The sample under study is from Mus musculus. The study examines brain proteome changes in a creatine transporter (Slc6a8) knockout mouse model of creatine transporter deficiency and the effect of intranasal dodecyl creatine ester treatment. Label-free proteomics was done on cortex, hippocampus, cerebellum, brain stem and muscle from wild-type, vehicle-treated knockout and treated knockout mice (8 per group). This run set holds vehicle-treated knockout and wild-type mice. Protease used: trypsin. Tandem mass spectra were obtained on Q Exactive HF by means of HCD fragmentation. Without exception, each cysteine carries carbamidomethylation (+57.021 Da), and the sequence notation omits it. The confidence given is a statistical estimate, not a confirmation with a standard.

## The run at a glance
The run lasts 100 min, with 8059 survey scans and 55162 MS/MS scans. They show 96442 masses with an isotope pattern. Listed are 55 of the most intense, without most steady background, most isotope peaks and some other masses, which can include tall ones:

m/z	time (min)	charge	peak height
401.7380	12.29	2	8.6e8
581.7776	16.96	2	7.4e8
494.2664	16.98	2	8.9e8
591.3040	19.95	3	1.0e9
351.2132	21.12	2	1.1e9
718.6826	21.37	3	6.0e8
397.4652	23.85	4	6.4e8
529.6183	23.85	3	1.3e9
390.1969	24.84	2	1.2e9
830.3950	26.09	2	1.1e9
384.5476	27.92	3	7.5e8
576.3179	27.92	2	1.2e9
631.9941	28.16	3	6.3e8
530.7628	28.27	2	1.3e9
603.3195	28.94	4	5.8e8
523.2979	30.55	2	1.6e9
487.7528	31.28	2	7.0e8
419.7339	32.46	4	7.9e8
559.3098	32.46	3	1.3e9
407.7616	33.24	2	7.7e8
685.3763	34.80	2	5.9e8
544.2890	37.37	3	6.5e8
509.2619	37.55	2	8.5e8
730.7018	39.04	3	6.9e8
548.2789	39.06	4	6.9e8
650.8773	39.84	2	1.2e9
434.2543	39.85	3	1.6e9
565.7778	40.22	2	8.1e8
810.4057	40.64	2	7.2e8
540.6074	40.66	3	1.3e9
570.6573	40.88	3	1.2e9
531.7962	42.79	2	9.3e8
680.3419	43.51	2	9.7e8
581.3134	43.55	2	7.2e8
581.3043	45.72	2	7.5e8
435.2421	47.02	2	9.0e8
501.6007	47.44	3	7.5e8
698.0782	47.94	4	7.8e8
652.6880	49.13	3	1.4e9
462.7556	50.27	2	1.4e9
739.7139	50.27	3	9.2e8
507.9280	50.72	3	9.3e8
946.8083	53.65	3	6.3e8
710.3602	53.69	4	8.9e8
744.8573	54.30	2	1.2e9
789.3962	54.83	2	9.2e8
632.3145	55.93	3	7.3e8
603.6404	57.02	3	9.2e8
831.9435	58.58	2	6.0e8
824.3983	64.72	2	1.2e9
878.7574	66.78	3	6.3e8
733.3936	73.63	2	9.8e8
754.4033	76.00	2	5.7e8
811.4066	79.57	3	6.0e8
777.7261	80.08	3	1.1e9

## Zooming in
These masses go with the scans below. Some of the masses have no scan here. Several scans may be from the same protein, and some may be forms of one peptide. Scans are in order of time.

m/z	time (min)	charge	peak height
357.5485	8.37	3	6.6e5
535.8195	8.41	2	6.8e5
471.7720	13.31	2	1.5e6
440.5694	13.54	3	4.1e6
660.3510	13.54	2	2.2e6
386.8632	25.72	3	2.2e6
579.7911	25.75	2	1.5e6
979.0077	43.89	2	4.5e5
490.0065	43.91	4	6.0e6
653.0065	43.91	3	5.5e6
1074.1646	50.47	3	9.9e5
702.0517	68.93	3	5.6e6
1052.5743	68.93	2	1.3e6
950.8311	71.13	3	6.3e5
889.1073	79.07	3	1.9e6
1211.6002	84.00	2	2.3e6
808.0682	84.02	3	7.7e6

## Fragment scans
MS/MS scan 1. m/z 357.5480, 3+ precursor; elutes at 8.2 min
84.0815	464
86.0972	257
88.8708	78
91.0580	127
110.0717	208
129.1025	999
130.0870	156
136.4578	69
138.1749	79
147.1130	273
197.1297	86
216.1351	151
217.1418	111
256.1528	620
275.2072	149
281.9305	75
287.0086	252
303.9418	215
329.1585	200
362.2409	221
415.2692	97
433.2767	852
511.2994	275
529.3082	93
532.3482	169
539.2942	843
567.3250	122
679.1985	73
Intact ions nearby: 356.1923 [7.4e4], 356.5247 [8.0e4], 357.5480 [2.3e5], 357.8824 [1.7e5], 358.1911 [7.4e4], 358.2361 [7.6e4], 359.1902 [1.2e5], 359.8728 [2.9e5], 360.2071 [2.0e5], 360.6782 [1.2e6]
Putative peptide: DGRPLVASKK
Reliability: 99%
Ions assigned: 84.0815 is imm. K-NH3; 86.0972 is imm. L/I; 129.1025 is y(1)-H2O; 130.0870 is y(1)-NH3; 147.1130 is y(1); 216.1351 is SK internal; 217.1418 is y(4)^2; 275.2072 is y(2); 329.1585 is b(3); 362.2409 is y(3); 415.2692 is y(4)-H2O; 433.2767 is y(4); 511.2994 is a(5); 532.3482 is y(5); 539.2942 is b(5)

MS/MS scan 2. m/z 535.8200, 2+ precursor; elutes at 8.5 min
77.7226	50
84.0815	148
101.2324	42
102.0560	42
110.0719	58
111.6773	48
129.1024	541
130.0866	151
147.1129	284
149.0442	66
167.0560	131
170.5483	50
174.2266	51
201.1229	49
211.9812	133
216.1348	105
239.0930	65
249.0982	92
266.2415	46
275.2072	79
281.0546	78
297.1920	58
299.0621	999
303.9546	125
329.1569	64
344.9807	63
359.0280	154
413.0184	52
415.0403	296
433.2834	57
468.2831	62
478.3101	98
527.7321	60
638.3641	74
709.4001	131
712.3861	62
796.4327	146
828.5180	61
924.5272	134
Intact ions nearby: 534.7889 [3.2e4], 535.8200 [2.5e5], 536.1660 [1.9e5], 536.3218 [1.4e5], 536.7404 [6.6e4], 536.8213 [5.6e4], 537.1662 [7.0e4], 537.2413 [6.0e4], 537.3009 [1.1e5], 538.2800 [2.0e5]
The same neutral mass as scan 1, in a different charge state and at about the same time. Recurring here: that scan's b(3), y(1) and y(2).
Putative peptide: DGRPLVASKK
Reliability: 99%
Ions assigned: 84.0815 is imm. K-NH3; 129.1024 is y(1)-H2O; 130.0866 is y(1)-NH3; 147.1129 is y(1); 275.2072 is y(2); 329.1569 is b(3); 468.2831 is PLVAS internal; 478.3101 is y(9)^2; 638.3641 is b(6); 709.4001 is b(7); 796.4327 is b(8); 924.5272 is b(9)

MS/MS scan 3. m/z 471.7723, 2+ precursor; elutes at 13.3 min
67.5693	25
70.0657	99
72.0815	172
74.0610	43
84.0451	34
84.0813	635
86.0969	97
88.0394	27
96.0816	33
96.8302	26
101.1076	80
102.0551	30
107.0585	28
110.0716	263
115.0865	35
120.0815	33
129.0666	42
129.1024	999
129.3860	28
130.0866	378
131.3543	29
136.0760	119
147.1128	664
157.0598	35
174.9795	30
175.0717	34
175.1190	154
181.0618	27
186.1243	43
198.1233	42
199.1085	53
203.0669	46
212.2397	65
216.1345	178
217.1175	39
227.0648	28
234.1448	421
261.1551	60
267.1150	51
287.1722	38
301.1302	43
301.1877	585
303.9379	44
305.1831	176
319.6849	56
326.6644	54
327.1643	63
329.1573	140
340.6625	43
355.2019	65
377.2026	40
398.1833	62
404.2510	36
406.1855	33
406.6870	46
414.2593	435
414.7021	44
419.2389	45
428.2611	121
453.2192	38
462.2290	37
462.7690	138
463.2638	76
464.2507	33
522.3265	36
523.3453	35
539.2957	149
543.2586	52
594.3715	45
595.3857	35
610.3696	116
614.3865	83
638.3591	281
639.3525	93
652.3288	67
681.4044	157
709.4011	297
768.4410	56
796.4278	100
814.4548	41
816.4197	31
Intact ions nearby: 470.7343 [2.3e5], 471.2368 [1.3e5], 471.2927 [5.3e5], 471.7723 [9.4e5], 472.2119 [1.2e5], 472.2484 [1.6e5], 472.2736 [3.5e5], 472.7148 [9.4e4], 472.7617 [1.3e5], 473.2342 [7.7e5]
Compared with scan 1, this peptide measures about 128.09 Da lighter. The peaks in common include scan 1's b(3), b(5) and y(1). Moved by the same mass: that scan's y(3) to 234.1448 (y(2) here), y(4) to 305.1831 (y(3) here), y(5) to 404.2510 (y(4) here).
Putative peptide: DGRPLVASK
Reliability: 99%
Ions assigned: 70.0657 is imm. P; 72.0815 is imm. V; 84.0813 is imm. K-NH3; 86.0969 is imm. L/I; 88.0394 is a(1); 101.1076 is imm. K; 129.1024 is y(1)-H2O; 130.0866 is y(1)-NH3; 147.1128 is y(1); 216.1345 is y(2)-H2O; 217.1175 is y(2)-NH3; 234.1448 is y(2); 287.1722 is y(3)-H2O; 305.1831 is y(3); 319.6849 is b(6)^2; 329.1573 is b(3); 355.2019 is b(7)^2; 404.2510 is y(4); 414.2593 is y(8)^2; 462.7690 is p-H2O^2; 463.2638 is p-NH3^2; 539.2957 is b(5); 610.3696 is a(6); 614.3865 is y(6); 638.3591 is b(6); 681.4044 is a(7); 709.4011 is b(7); 768.4410 is a(8); 796.4278 is b(8)

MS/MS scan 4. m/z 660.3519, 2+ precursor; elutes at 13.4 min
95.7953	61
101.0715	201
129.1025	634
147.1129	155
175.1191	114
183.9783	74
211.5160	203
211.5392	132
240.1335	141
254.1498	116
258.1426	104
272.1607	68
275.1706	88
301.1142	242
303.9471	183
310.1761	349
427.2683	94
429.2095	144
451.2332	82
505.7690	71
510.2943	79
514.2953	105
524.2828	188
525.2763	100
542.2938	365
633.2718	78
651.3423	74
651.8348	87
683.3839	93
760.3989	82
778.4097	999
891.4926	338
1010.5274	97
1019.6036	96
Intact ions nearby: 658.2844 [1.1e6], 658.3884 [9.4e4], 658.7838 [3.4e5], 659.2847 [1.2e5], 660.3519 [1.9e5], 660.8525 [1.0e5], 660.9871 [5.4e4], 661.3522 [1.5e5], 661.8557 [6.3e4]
Putative peptide: DGQKLPAGKDYK
Reliability: 90%
Ions assigned: 101.0715 is imm. Q; 129.1025 is y(1)-H2O; 147.1129 is y(1); 301.1142 is b(3); 310.1761 is y(2); 427.2683 is GQKL internal; 429.2095 is b(4); 505.7690 is b(10)^2; 510.2943 is y(9)^2; 514.2953 is a(5); 524.2828 is b(5)-H2O; 542.2938 is b(5); 651.3423 is p-H2O^2; 651.8348 is p-NH3^2; 760.3989 is y(7)-H2O; 778.4097 is y(7); 891.4926 is y(8); 1010.5274 is b(10)

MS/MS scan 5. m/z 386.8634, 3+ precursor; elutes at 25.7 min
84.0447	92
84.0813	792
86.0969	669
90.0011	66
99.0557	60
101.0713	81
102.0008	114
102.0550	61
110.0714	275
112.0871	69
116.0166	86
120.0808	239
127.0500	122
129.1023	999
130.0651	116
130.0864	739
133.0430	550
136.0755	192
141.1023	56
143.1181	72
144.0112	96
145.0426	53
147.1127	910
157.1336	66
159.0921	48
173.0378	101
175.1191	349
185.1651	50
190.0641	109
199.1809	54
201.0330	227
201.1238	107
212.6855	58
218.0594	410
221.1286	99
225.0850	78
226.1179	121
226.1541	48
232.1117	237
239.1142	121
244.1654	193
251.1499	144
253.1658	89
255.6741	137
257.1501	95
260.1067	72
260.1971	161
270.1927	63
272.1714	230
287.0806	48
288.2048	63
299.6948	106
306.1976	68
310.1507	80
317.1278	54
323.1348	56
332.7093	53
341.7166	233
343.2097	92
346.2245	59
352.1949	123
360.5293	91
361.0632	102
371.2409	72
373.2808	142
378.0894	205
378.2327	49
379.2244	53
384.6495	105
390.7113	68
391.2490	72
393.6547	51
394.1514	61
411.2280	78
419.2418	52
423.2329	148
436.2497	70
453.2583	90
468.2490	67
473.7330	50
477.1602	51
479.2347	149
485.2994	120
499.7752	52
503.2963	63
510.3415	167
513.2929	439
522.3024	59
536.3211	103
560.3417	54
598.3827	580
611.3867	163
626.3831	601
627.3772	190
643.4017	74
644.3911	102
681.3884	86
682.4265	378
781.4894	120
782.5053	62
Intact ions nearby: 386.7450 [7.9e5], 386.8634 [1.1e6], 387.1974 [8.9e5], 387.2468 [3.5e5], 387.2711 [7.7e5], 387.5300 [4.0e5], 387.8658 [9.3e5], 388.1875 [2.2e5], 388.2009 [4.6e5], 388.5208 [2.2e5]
Putative peptide: CGCVATHLLK
Reliability: 99%
Ions assigned: 84.0813 is imm. K-NH3; 86.0969 is imm. L/I; 110.0714 is imm. H; 129.1023 is y(1)-H2O; 130.0864 is y(1)-NH3; 133.0430 is a(1); 147.1127 is y(1); 190.0641 is a(2); 218.0594 is b(2); 255.6741 is y(4)^2; 260.1971 is y(2); 306.1976 is y(5)^2; 310.1507 is ATH internal; 317.1278 is GCV internal; 332.7093 is y(6)-H2O^2; 341.7166 is y(6)^2; 352.1949 is THL internal; 373.2808 is y(3); 378.0894 is b(3); 384.6495 is b(7)-H2O^2; 391.2490 is y(7)^2; 393.6547 is b(7)^2; 423.2329 is ATHL internal; 477.1602 is b(4); 499.7752 is y(9)^2; 510.3415 is y(4); 611.3867 is y(5); 682.4265 is y(6); 781.4894 is y(7)

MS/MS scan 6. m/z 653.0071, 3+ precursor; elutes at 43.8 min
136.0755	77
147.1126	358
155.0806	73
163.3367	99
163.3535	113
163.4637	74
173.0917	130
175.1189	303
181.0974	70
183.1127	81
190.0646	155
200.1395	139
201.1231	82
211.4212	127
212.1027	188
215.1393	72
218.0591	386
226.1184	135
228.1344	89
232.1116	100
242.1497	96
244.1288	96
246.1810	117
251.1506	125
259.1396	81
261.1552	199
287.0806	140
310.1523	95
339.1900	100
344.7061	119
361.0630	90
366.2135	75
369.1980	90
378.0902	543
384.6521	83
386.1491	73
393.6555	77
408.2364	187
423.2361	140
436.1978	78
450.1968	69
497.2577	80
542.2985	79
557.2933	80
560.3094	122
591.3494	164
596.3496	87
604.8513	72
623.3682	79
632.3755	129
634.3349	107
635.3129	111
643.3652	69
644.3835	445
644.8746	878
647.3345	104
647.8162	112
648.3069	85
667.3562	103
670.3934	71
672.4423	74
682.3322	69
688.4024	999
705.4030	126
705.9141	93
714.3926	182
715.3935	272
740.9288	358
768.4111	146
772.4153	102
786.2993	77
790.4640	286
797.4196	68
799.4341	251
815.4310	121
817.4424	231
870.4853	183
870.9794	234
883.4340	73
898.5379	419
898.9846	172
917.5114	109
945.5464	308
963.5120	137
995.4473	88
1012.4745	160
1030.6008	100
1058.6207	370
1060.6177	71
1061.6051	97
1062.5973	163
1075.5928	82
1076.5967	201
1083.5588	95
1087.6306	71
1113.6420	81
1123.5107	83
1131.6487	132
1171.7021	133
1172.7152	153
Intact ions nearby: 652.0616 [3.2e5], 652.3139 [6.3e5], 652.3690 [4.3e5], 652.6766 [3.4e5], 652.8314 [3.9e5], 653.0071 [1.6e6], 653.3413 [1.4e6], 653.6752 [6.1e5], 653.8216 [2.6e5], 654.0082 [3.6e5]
Against scan 5, this peptide measures about 798.43 Da heavier. Recurring here: that scan's b(2), b(3), b(7)^2 and y(1). Shifted by that mass, divided by the ion's charge: scan 5's y(2) to 1058.6207 (y(9) here), y(3) to 1171.7021 (y(10) here), y(5)^2 to 705.4030 (y(12)^2 here), y(6)^2 to 740.9288 (y(13)^2 here), y(7)^2 to 790.4640 (y(14)^2 here).
Putative peptide: CGCVATHLLKEPPTFVK
Reliability: 99%
Ions assigned: 147.1126 is y(1); 190.0646 is a(2); 218.0591 is b(2); 246.1810 is y(2); 310.1523 is ATH internal; 344.7061 is y(6)^2; 378.0902 is b(3); 384.6521 is b(7)-H2O^2; 393.6555 is b(7)^2; 423.2361 is ATHL internal; 450.1968 is b(8)^2; 542.2985 is PPTFV internal; 591.3494 is y(5); 635.3129 is b(11)^2; 647.3345 is p-NH3^3; 670.3934 is y(6)-H2O; 688.4024 is y(6); 705.4030 is y(12)^2; 740.9288 is y(13)^2; 786.2993 is b(7); 790.4640 is y(14)^2; 799.4341 is y(7)-H2O; 817.4424 is y(7); 870.4853 is y(15)^2; 870.9794 is y(15)^2 isotope; 898.9846 is y(16)^2; 945.5464 is y(8); 1012.4745 is b(9); 1058.6207 is y(9); 1171.7021 is y(10); 1172.7152 is y(10) isotope

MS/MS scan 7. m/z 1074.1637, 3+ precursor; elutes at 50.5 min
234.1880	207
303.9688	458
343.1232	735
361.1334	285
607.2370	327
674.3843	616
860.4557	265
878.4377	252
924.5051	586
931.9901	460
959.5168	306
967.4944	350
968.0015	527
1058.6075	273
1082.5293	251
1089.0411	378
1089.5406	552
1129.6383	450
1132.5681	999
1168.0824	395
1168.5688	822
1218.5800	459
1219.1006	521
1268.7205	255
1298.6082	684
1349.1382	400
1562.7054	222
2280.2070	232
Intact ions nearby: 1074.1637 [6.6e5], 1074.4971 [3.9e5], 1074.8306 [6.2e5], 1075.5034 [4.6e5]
Putative peptide: DSGTYTCTASNEAGSSSSSAAVAVREPPSFVK
Reliability: 90%
Ions assigned: 343.1232 is b(4)-H2O; 361.1334 is b(4); 607.2370 is b(6)-H2O; 674.3843 is y(6); 931.9901 is y(19)^2; 959.5168 is y(8); 967.4944 is y(20)^2; 968.0015 is y(20)^2 isotope; 1058.6075 is y(9); 1089.0411 is y(22)^2; 1089.5406 is y(22)^2 isotope; 1129.6383 is y(10); 1132.5681 is y(23)^2; 1168.0824 is y(24)^2; 1218.5800 is y(25)^2; 1298.6082 is y(26)^2; 1349.1382 is y(27)^2

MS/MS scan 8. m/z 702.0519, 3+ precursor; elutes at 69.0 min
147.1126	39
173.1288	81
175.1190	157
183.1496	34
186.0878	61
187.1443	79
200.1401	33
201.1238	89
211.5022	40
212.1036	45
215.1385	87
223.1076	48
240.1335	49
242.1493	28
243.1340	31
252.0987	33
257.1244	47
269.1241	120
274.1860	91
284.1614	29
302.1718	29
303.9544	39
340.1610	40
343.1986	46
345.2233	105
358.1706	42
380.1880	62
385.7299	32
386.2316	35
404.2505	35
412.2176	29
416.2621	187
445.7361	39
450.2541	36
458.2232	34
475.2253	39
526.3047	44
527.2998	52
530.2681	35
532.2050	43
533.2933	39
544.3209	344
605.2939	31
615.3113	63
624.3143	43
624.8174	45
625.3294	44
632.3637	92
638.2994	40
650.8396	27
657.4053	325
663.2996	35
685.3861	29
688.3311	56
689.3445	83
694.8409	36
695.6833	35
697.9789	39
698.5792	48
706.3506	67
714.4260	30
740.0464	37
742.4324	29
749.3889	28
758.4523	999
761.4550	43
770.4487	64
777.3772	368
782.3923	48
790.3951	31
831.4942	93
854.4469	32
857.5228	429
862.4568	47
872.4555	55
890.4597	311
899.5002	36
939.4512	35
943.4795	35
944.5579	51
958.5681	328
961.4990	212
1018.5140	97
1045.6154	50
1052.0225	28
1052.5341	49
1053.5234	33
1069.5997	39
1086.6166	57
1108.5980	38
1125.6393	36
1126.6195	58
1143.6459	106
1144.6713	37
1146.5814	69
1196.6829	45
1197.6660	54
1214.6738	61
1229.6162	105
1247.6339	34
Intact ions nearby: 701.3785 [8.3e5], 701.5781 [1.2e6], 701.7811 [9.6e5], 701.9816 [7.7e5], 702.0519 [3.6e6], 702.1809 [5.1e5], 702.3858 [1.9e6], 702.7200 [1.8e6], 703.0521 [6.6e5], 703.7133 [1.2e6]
Putative peptide: KVDDFTALAGQTVTLQAAVR
Reliability: 99%
Ions assigned: 173.1288 is TV-CO internal; 175.1190 is y(1); 186.0878 is GQ internal; 187.1443 is TL-CO internal; 201.1238 is TV internal; 215.1385 is TL internal; 242.1493 is LQ internal; 257.1244 is AGQ internal; 274.1860 is y(2); 284.1614 is TVT-H2O internal; 302.1718 is TVT internal; 343.1986 is b(3); 345.2233 is y(3); 358.1706 is AGQT internal; 380.1880 is b(7)-H2O^2; 416.2621 is y(4); 445.7361 is b(8)^2; 458.2232 is b(4); 527.2998 is y(5)-NH3; 544.3209 is y(5); 605.2939 is b(5); 615.3113 is b(12)-H2O^2; 624.3143 is b(12)^2; 624.8174 is b(12)^2 isotope; 657.4053 is y(6); 688.3311 is b(6)-H2O; 706.3506 is b(6); 758.4523 is y(7); 777.3772 is b(7); 857.5228 is y(8); 872.4555 is b(8)-H2O; 890.4597 is b(8); 943.4795 is b(9)-H2O; 958.5681 is y(9); 961.4990 is b(9); 1018.5140 is b(10); 1069.5997 is y(10)-NH3; 1086.6166 is y(10); 1125.6393 is y(11)-H2O; 1126.6195 is y(11)-NH3; 1143.6459 is y(11); 1146.5814 is b(11); 1196.6829 is y(12)-H2O; 1197.6660 is y(12)-NH3; 1214.6738 is y(12); 1229.6162 is b(12)-H2O; 1247.6339 is b(12)

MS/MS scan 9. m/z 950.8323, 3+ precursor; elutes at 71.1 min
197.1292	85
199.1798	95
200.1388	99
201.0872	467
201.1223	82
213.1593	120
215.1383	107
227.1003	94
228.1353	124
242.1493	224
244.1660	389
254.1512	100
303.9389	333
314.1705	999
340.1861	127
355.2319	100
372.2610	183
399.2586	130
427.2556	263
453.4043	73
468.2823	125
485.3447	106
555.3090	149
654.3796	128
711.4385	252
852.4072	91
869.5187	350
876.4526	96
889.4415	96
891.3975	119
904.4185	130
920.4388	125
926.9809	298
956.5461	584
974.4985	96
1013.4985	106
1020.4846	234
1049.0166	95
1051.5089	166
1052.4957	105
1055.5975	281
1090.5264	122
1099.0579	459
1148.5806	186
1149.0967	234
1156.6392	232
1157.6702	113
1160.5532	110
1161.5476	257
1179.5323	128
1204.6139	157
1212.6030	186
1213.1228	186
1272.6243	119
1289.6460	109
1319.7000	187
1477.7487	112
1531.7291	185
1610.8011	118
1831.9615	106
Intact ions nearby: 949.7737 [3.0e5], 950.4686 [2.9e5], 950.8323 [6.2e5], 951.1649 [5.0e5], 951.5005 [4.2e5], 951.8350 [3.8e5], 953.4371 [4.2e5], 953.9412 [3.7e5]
Putative peptide: AELIQVTAGDPATLEYTVSGTPELKPK with a sodium ion in place of a proton (+21.982 Da); the site is not settled
Reliability: 90%
Ions assigned: 197.1292 is TL-H2O internal; 200.1388 is QV-CO internal; 201.0872 is b(2); 201.1223 is VT internal; 215.1383 is TL internal; 227.1003 is PE internal; 228.1353 is QV internal; 242.1493 is IQ internal; 244.1660 is y(2); 314.1705 is b(3); 340.1861 is PEL internal; 355.2319 is y(3)-NH3; 372.2610 is y(3); 399.2586 is a(4); 427.2556 is b(4); 468.2823 is PELK internal; 485.3447 is y(4); 555.3090 is b(5); 654.3796 is b(6); 711.4385 is y(6); 869.5187 is y(8); 956.5461 is y(9); 1020.4846 is b(10); 1055.5975 is y(10); 1090.5264 is y(21)-NH3^2; 1099.0579 is y(21)^2; 1148.5806 is y(22)^2; 1156.6392 is y(11); 1212.6030 is y(23)^2; 1272.6243 is b(13)-NH3; 1289.6460 is b(13); 1319.7000 is y(12)

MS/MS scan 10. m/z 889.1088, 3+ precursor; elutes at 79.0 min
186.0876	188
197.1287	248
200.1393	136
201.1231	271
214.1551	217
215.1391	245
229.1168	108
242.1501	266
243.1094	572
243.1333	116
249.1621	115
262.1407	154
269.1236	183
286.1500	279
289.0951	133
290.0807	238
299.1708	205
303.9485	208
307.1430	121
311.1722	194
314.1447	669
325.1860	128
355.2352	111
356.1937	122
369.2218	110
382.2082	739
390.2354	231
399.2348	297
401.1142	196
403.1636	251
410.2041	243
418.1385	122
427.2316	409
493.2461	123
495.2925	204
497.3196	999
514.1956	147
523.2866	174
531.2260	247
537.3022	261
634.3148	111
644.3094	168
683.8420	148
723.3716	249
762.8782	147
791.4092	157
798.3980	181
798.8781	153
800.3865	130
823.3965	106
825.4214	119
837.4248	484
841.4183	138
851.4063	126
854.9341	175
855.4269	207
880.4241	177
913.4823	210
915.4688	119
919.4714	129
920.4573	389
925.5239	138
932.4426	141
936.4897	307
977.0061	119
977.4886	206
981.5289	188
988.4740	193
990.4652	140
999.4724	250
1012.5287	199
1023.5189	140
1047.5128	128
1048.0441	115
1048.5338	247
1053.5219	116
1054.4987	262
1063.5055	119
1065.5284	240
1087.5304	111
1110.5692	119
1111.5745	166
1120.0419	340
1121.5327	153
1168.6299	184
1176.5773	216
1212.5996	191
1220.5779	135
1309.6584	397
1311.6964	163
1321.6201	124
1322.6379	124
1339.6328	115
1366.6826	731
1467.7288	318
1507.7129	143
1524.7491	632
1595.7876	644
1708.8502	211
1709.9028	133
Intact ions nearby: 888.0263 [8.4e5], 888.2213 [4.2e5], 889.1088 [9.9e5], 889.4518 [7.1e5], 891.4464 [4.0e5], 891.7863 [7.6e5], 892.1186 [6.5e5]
Putative peptide: GANALLQCEIAGTGPFEVNWFKDK
Reliability: 99%
Ions assigned: 186.0876 is AN internal; 201.1231 is EV-CO internal; 214.1551 is LQ-CO internal; 215.1391 is EI-CO internal; 229.1168 is EV internal; 242.1501 is LQ internal; 243.1094 is b(3); 243.1333 is EI internal; 262.1407 is y(2); 286.1500 is a(4); 289.0951 is QC internal; 290.0807 is CE internal; 299.1708 is NAL internal; 314.1447 is b(4); 355.2352 is LLQ internal; 390.2354 is y(3); 399.2348 is a(5); 403.1636 is CEI internal; 410.2041 is b(5)-NH3; 418.1385 is QCE internal; 427.2316 is b(5); 523.2866 is b(6)-NH3; 531.2260 is LQCE internal; 537.3022 is y(4); 683.8420 is y(11)^2; 723.3716 is y(5); 762.8782 is y(13)^2; 798.3980 is y(14)^2; 837.4248 is y(6); 854.9341 is y(15)^2; 919.4714 is y(16)^2; 936.4897 is y(7); 990.4652 is y(17)-H2O^2; 999.4724 is y(17)^2; 1047.5128 is y(8)-H2O; 1054.4987 is y(18)-H2O^2; 1063.5055 is y(18)^2; 1065.5284 is y(8); 1120.0419 is y(19)^2; 1176.5773 is y(20)^2; 1212.5996 is y(9); 1309.6584 is y(10); 1339.6328 is b(14)-NH3; 1366.6826 is y(11); 1467.7288 is y(12); 1507.7129 is y(13)-NH3; 1524.7491 is y(13); 1595.7876 is y(14); 1708.8502 is y(15)

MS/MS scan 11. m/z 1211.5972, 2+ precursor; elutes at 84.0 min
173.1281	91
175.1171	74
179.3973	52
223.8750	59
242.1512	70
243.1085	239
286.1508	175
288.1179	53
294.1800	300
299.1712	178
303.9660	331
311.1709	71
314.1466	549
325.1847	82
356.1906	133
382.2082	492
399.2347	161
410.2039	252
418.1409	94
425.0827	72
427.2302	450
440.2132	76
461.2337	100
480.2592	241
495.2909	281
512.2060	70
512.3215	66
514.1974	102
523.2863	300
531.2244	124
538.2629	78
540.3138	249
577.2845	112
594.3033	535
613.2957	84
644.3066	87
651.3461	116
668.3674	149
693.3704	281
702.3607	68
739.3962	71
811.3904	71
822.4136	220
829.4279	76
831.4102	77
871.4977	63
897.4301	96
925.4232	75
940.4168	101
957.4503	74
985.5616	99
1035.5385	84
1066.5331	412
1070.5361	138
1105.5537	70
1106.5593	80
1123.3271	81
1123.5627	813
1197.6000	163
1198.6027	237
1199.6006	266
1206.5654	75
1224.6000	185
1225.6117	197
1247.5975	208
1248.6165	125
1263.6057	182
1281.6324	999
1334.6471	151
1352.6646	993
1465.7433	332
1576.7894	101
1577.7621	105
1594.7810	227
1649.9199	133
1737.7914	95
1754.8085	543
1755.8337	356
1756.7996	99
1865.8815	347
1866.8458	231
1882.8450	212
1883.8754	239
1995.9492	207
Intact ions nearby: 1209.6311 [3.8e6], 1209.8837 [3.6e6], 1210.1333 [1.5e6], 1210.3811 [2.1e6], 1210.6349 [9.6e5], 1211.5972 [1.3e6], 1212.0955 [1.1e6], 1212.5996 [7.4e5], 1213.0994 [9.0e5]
Against scan 10, the neutral mass is about 243.12 Da lighter. The peaks in common include scan 10's b(3), b(4) and b(5). Moved by the same mass: scan 10's y(4) to 294.1800 (y(2) here), y(5) to 480.2592 (y(3) here), y(6) to 594.3033 (y(4) here), y(7) to 693.3704 (y(5) here), y(8) to 822.4136 (y(6) here).
Putative peptide: GANALLQCEIAGTGPFEVNWFK
Reliability: 99%
Ions assigned: 242.1512 is LQ internal; 243.1085 is b(3); 286.1508 is a(4); 294.1800 is y(2); 299.1712 is NAL internal; 314.1466 is b(4); 399.2347 is a(5); 410.2039 is b(5)-NH3; 418.1409 is QCE internal; 427.2302 is b(5); 480.2592 is y(3); 512.3215 is a(6); 523.2863 is b(6)-NH3; 531.2244 is LQCE internal; 540.3138 is b(6); 577.2845 is y(4)-NH3; 594.3033 is y(4); 651.3461 is b(7)-NH3; 668.3674 is b(7); 693.3704 is y(5); 811.3904 is b(8)-NH3; 822.4136 is y(6); 940.4168 is b(9)-NH3; 957.4503 is b(9); 1066.5331 is y(8); 1070.5361 is b(10); 1105.5537 is y(9)-H2O; 1106.5593 is y(9)-H2O isotope; 1123.5627 is y(9); 1198.6027 is b(12); 1199.6006 is b(12) isotope; 1224.6000 is y(10); 1225.6117 is y(10) isotope; 1263.6057 is y(11)-H2O; 1281.6324 is y(11); 1334.6471 is y(12)-H2O; 1352.6646 is y(12); 1465.7433 is y(13); 1576.7894 is y(14)-H2O; 1577.7621 is y(14)-NH3; 1594.7810 is y(14); 1737.7914 is y(15)-NH3; 1754.8085 is y(15); 1865.8815 is y(16)-NH3; 1882.8450 is y(16); 1995.9492 is y(17)

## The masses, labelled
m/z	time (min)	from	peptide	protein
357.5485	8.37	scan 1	DGRPLVASKK	Ttn
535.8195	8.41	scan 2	DGRPLVASKK	Ttn
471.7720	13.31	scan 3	DGRPLVASK	Ttn
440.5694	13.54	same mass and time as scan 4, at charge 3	DGQKLPAGKDYK	Ttn
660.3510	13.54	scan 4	DGQKLPAGKDYK	Ttn
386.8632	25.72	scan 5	CGCVATHLLK	Ttn
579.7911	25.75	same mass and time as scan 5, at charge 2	CGCVATHLLK	Ttn
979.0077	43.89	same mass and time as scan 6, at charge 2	CGCVATHLLKEPPTFVK	Ttn
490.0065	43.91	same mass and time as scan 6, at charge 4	CGCVATHLLKEPPTFVK	Ttn
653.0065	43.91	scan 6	CGCVATHLLKEPPTFVK	Ttn
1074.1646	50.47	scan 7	DSGTYTCTASNEAGSSSSSAAVAVREPPSFVK	Ttn
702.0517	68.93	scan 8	KVDDFTALAGQTVTLQAAVR	Ttn
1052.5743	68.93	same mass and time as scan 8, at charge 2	KVDDFTALAGQTVTLQAAVR	Ttn
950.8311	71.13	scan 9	AELIQVTAGDPATLEYTVSGTPELKPK with a sodium ion in place of a proton (+21.982 Da); the site is not settled	Ttn
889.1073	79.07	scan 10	GANALLQCEIAGTGPFEVNWFKDK	Ttn
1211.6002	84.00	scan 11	GANALLQCEIAGTGPFEVNWFK	Ttn
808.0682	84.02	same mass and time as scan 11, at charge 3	GANALLQCEIAGTGPFEVNWFK	Ttn

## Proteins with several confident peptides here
- Scans 1, 2, 3, 4, 5, 6, 7, 8, 9, 10 and 11: 10 peptides of Titin (Ttn, A2ASS6). These scans cover residues 4568-4579, 4598-4629, 4733-4756, 4800-4836, 4911-4937 and 4941-4950 of its 35213 residues.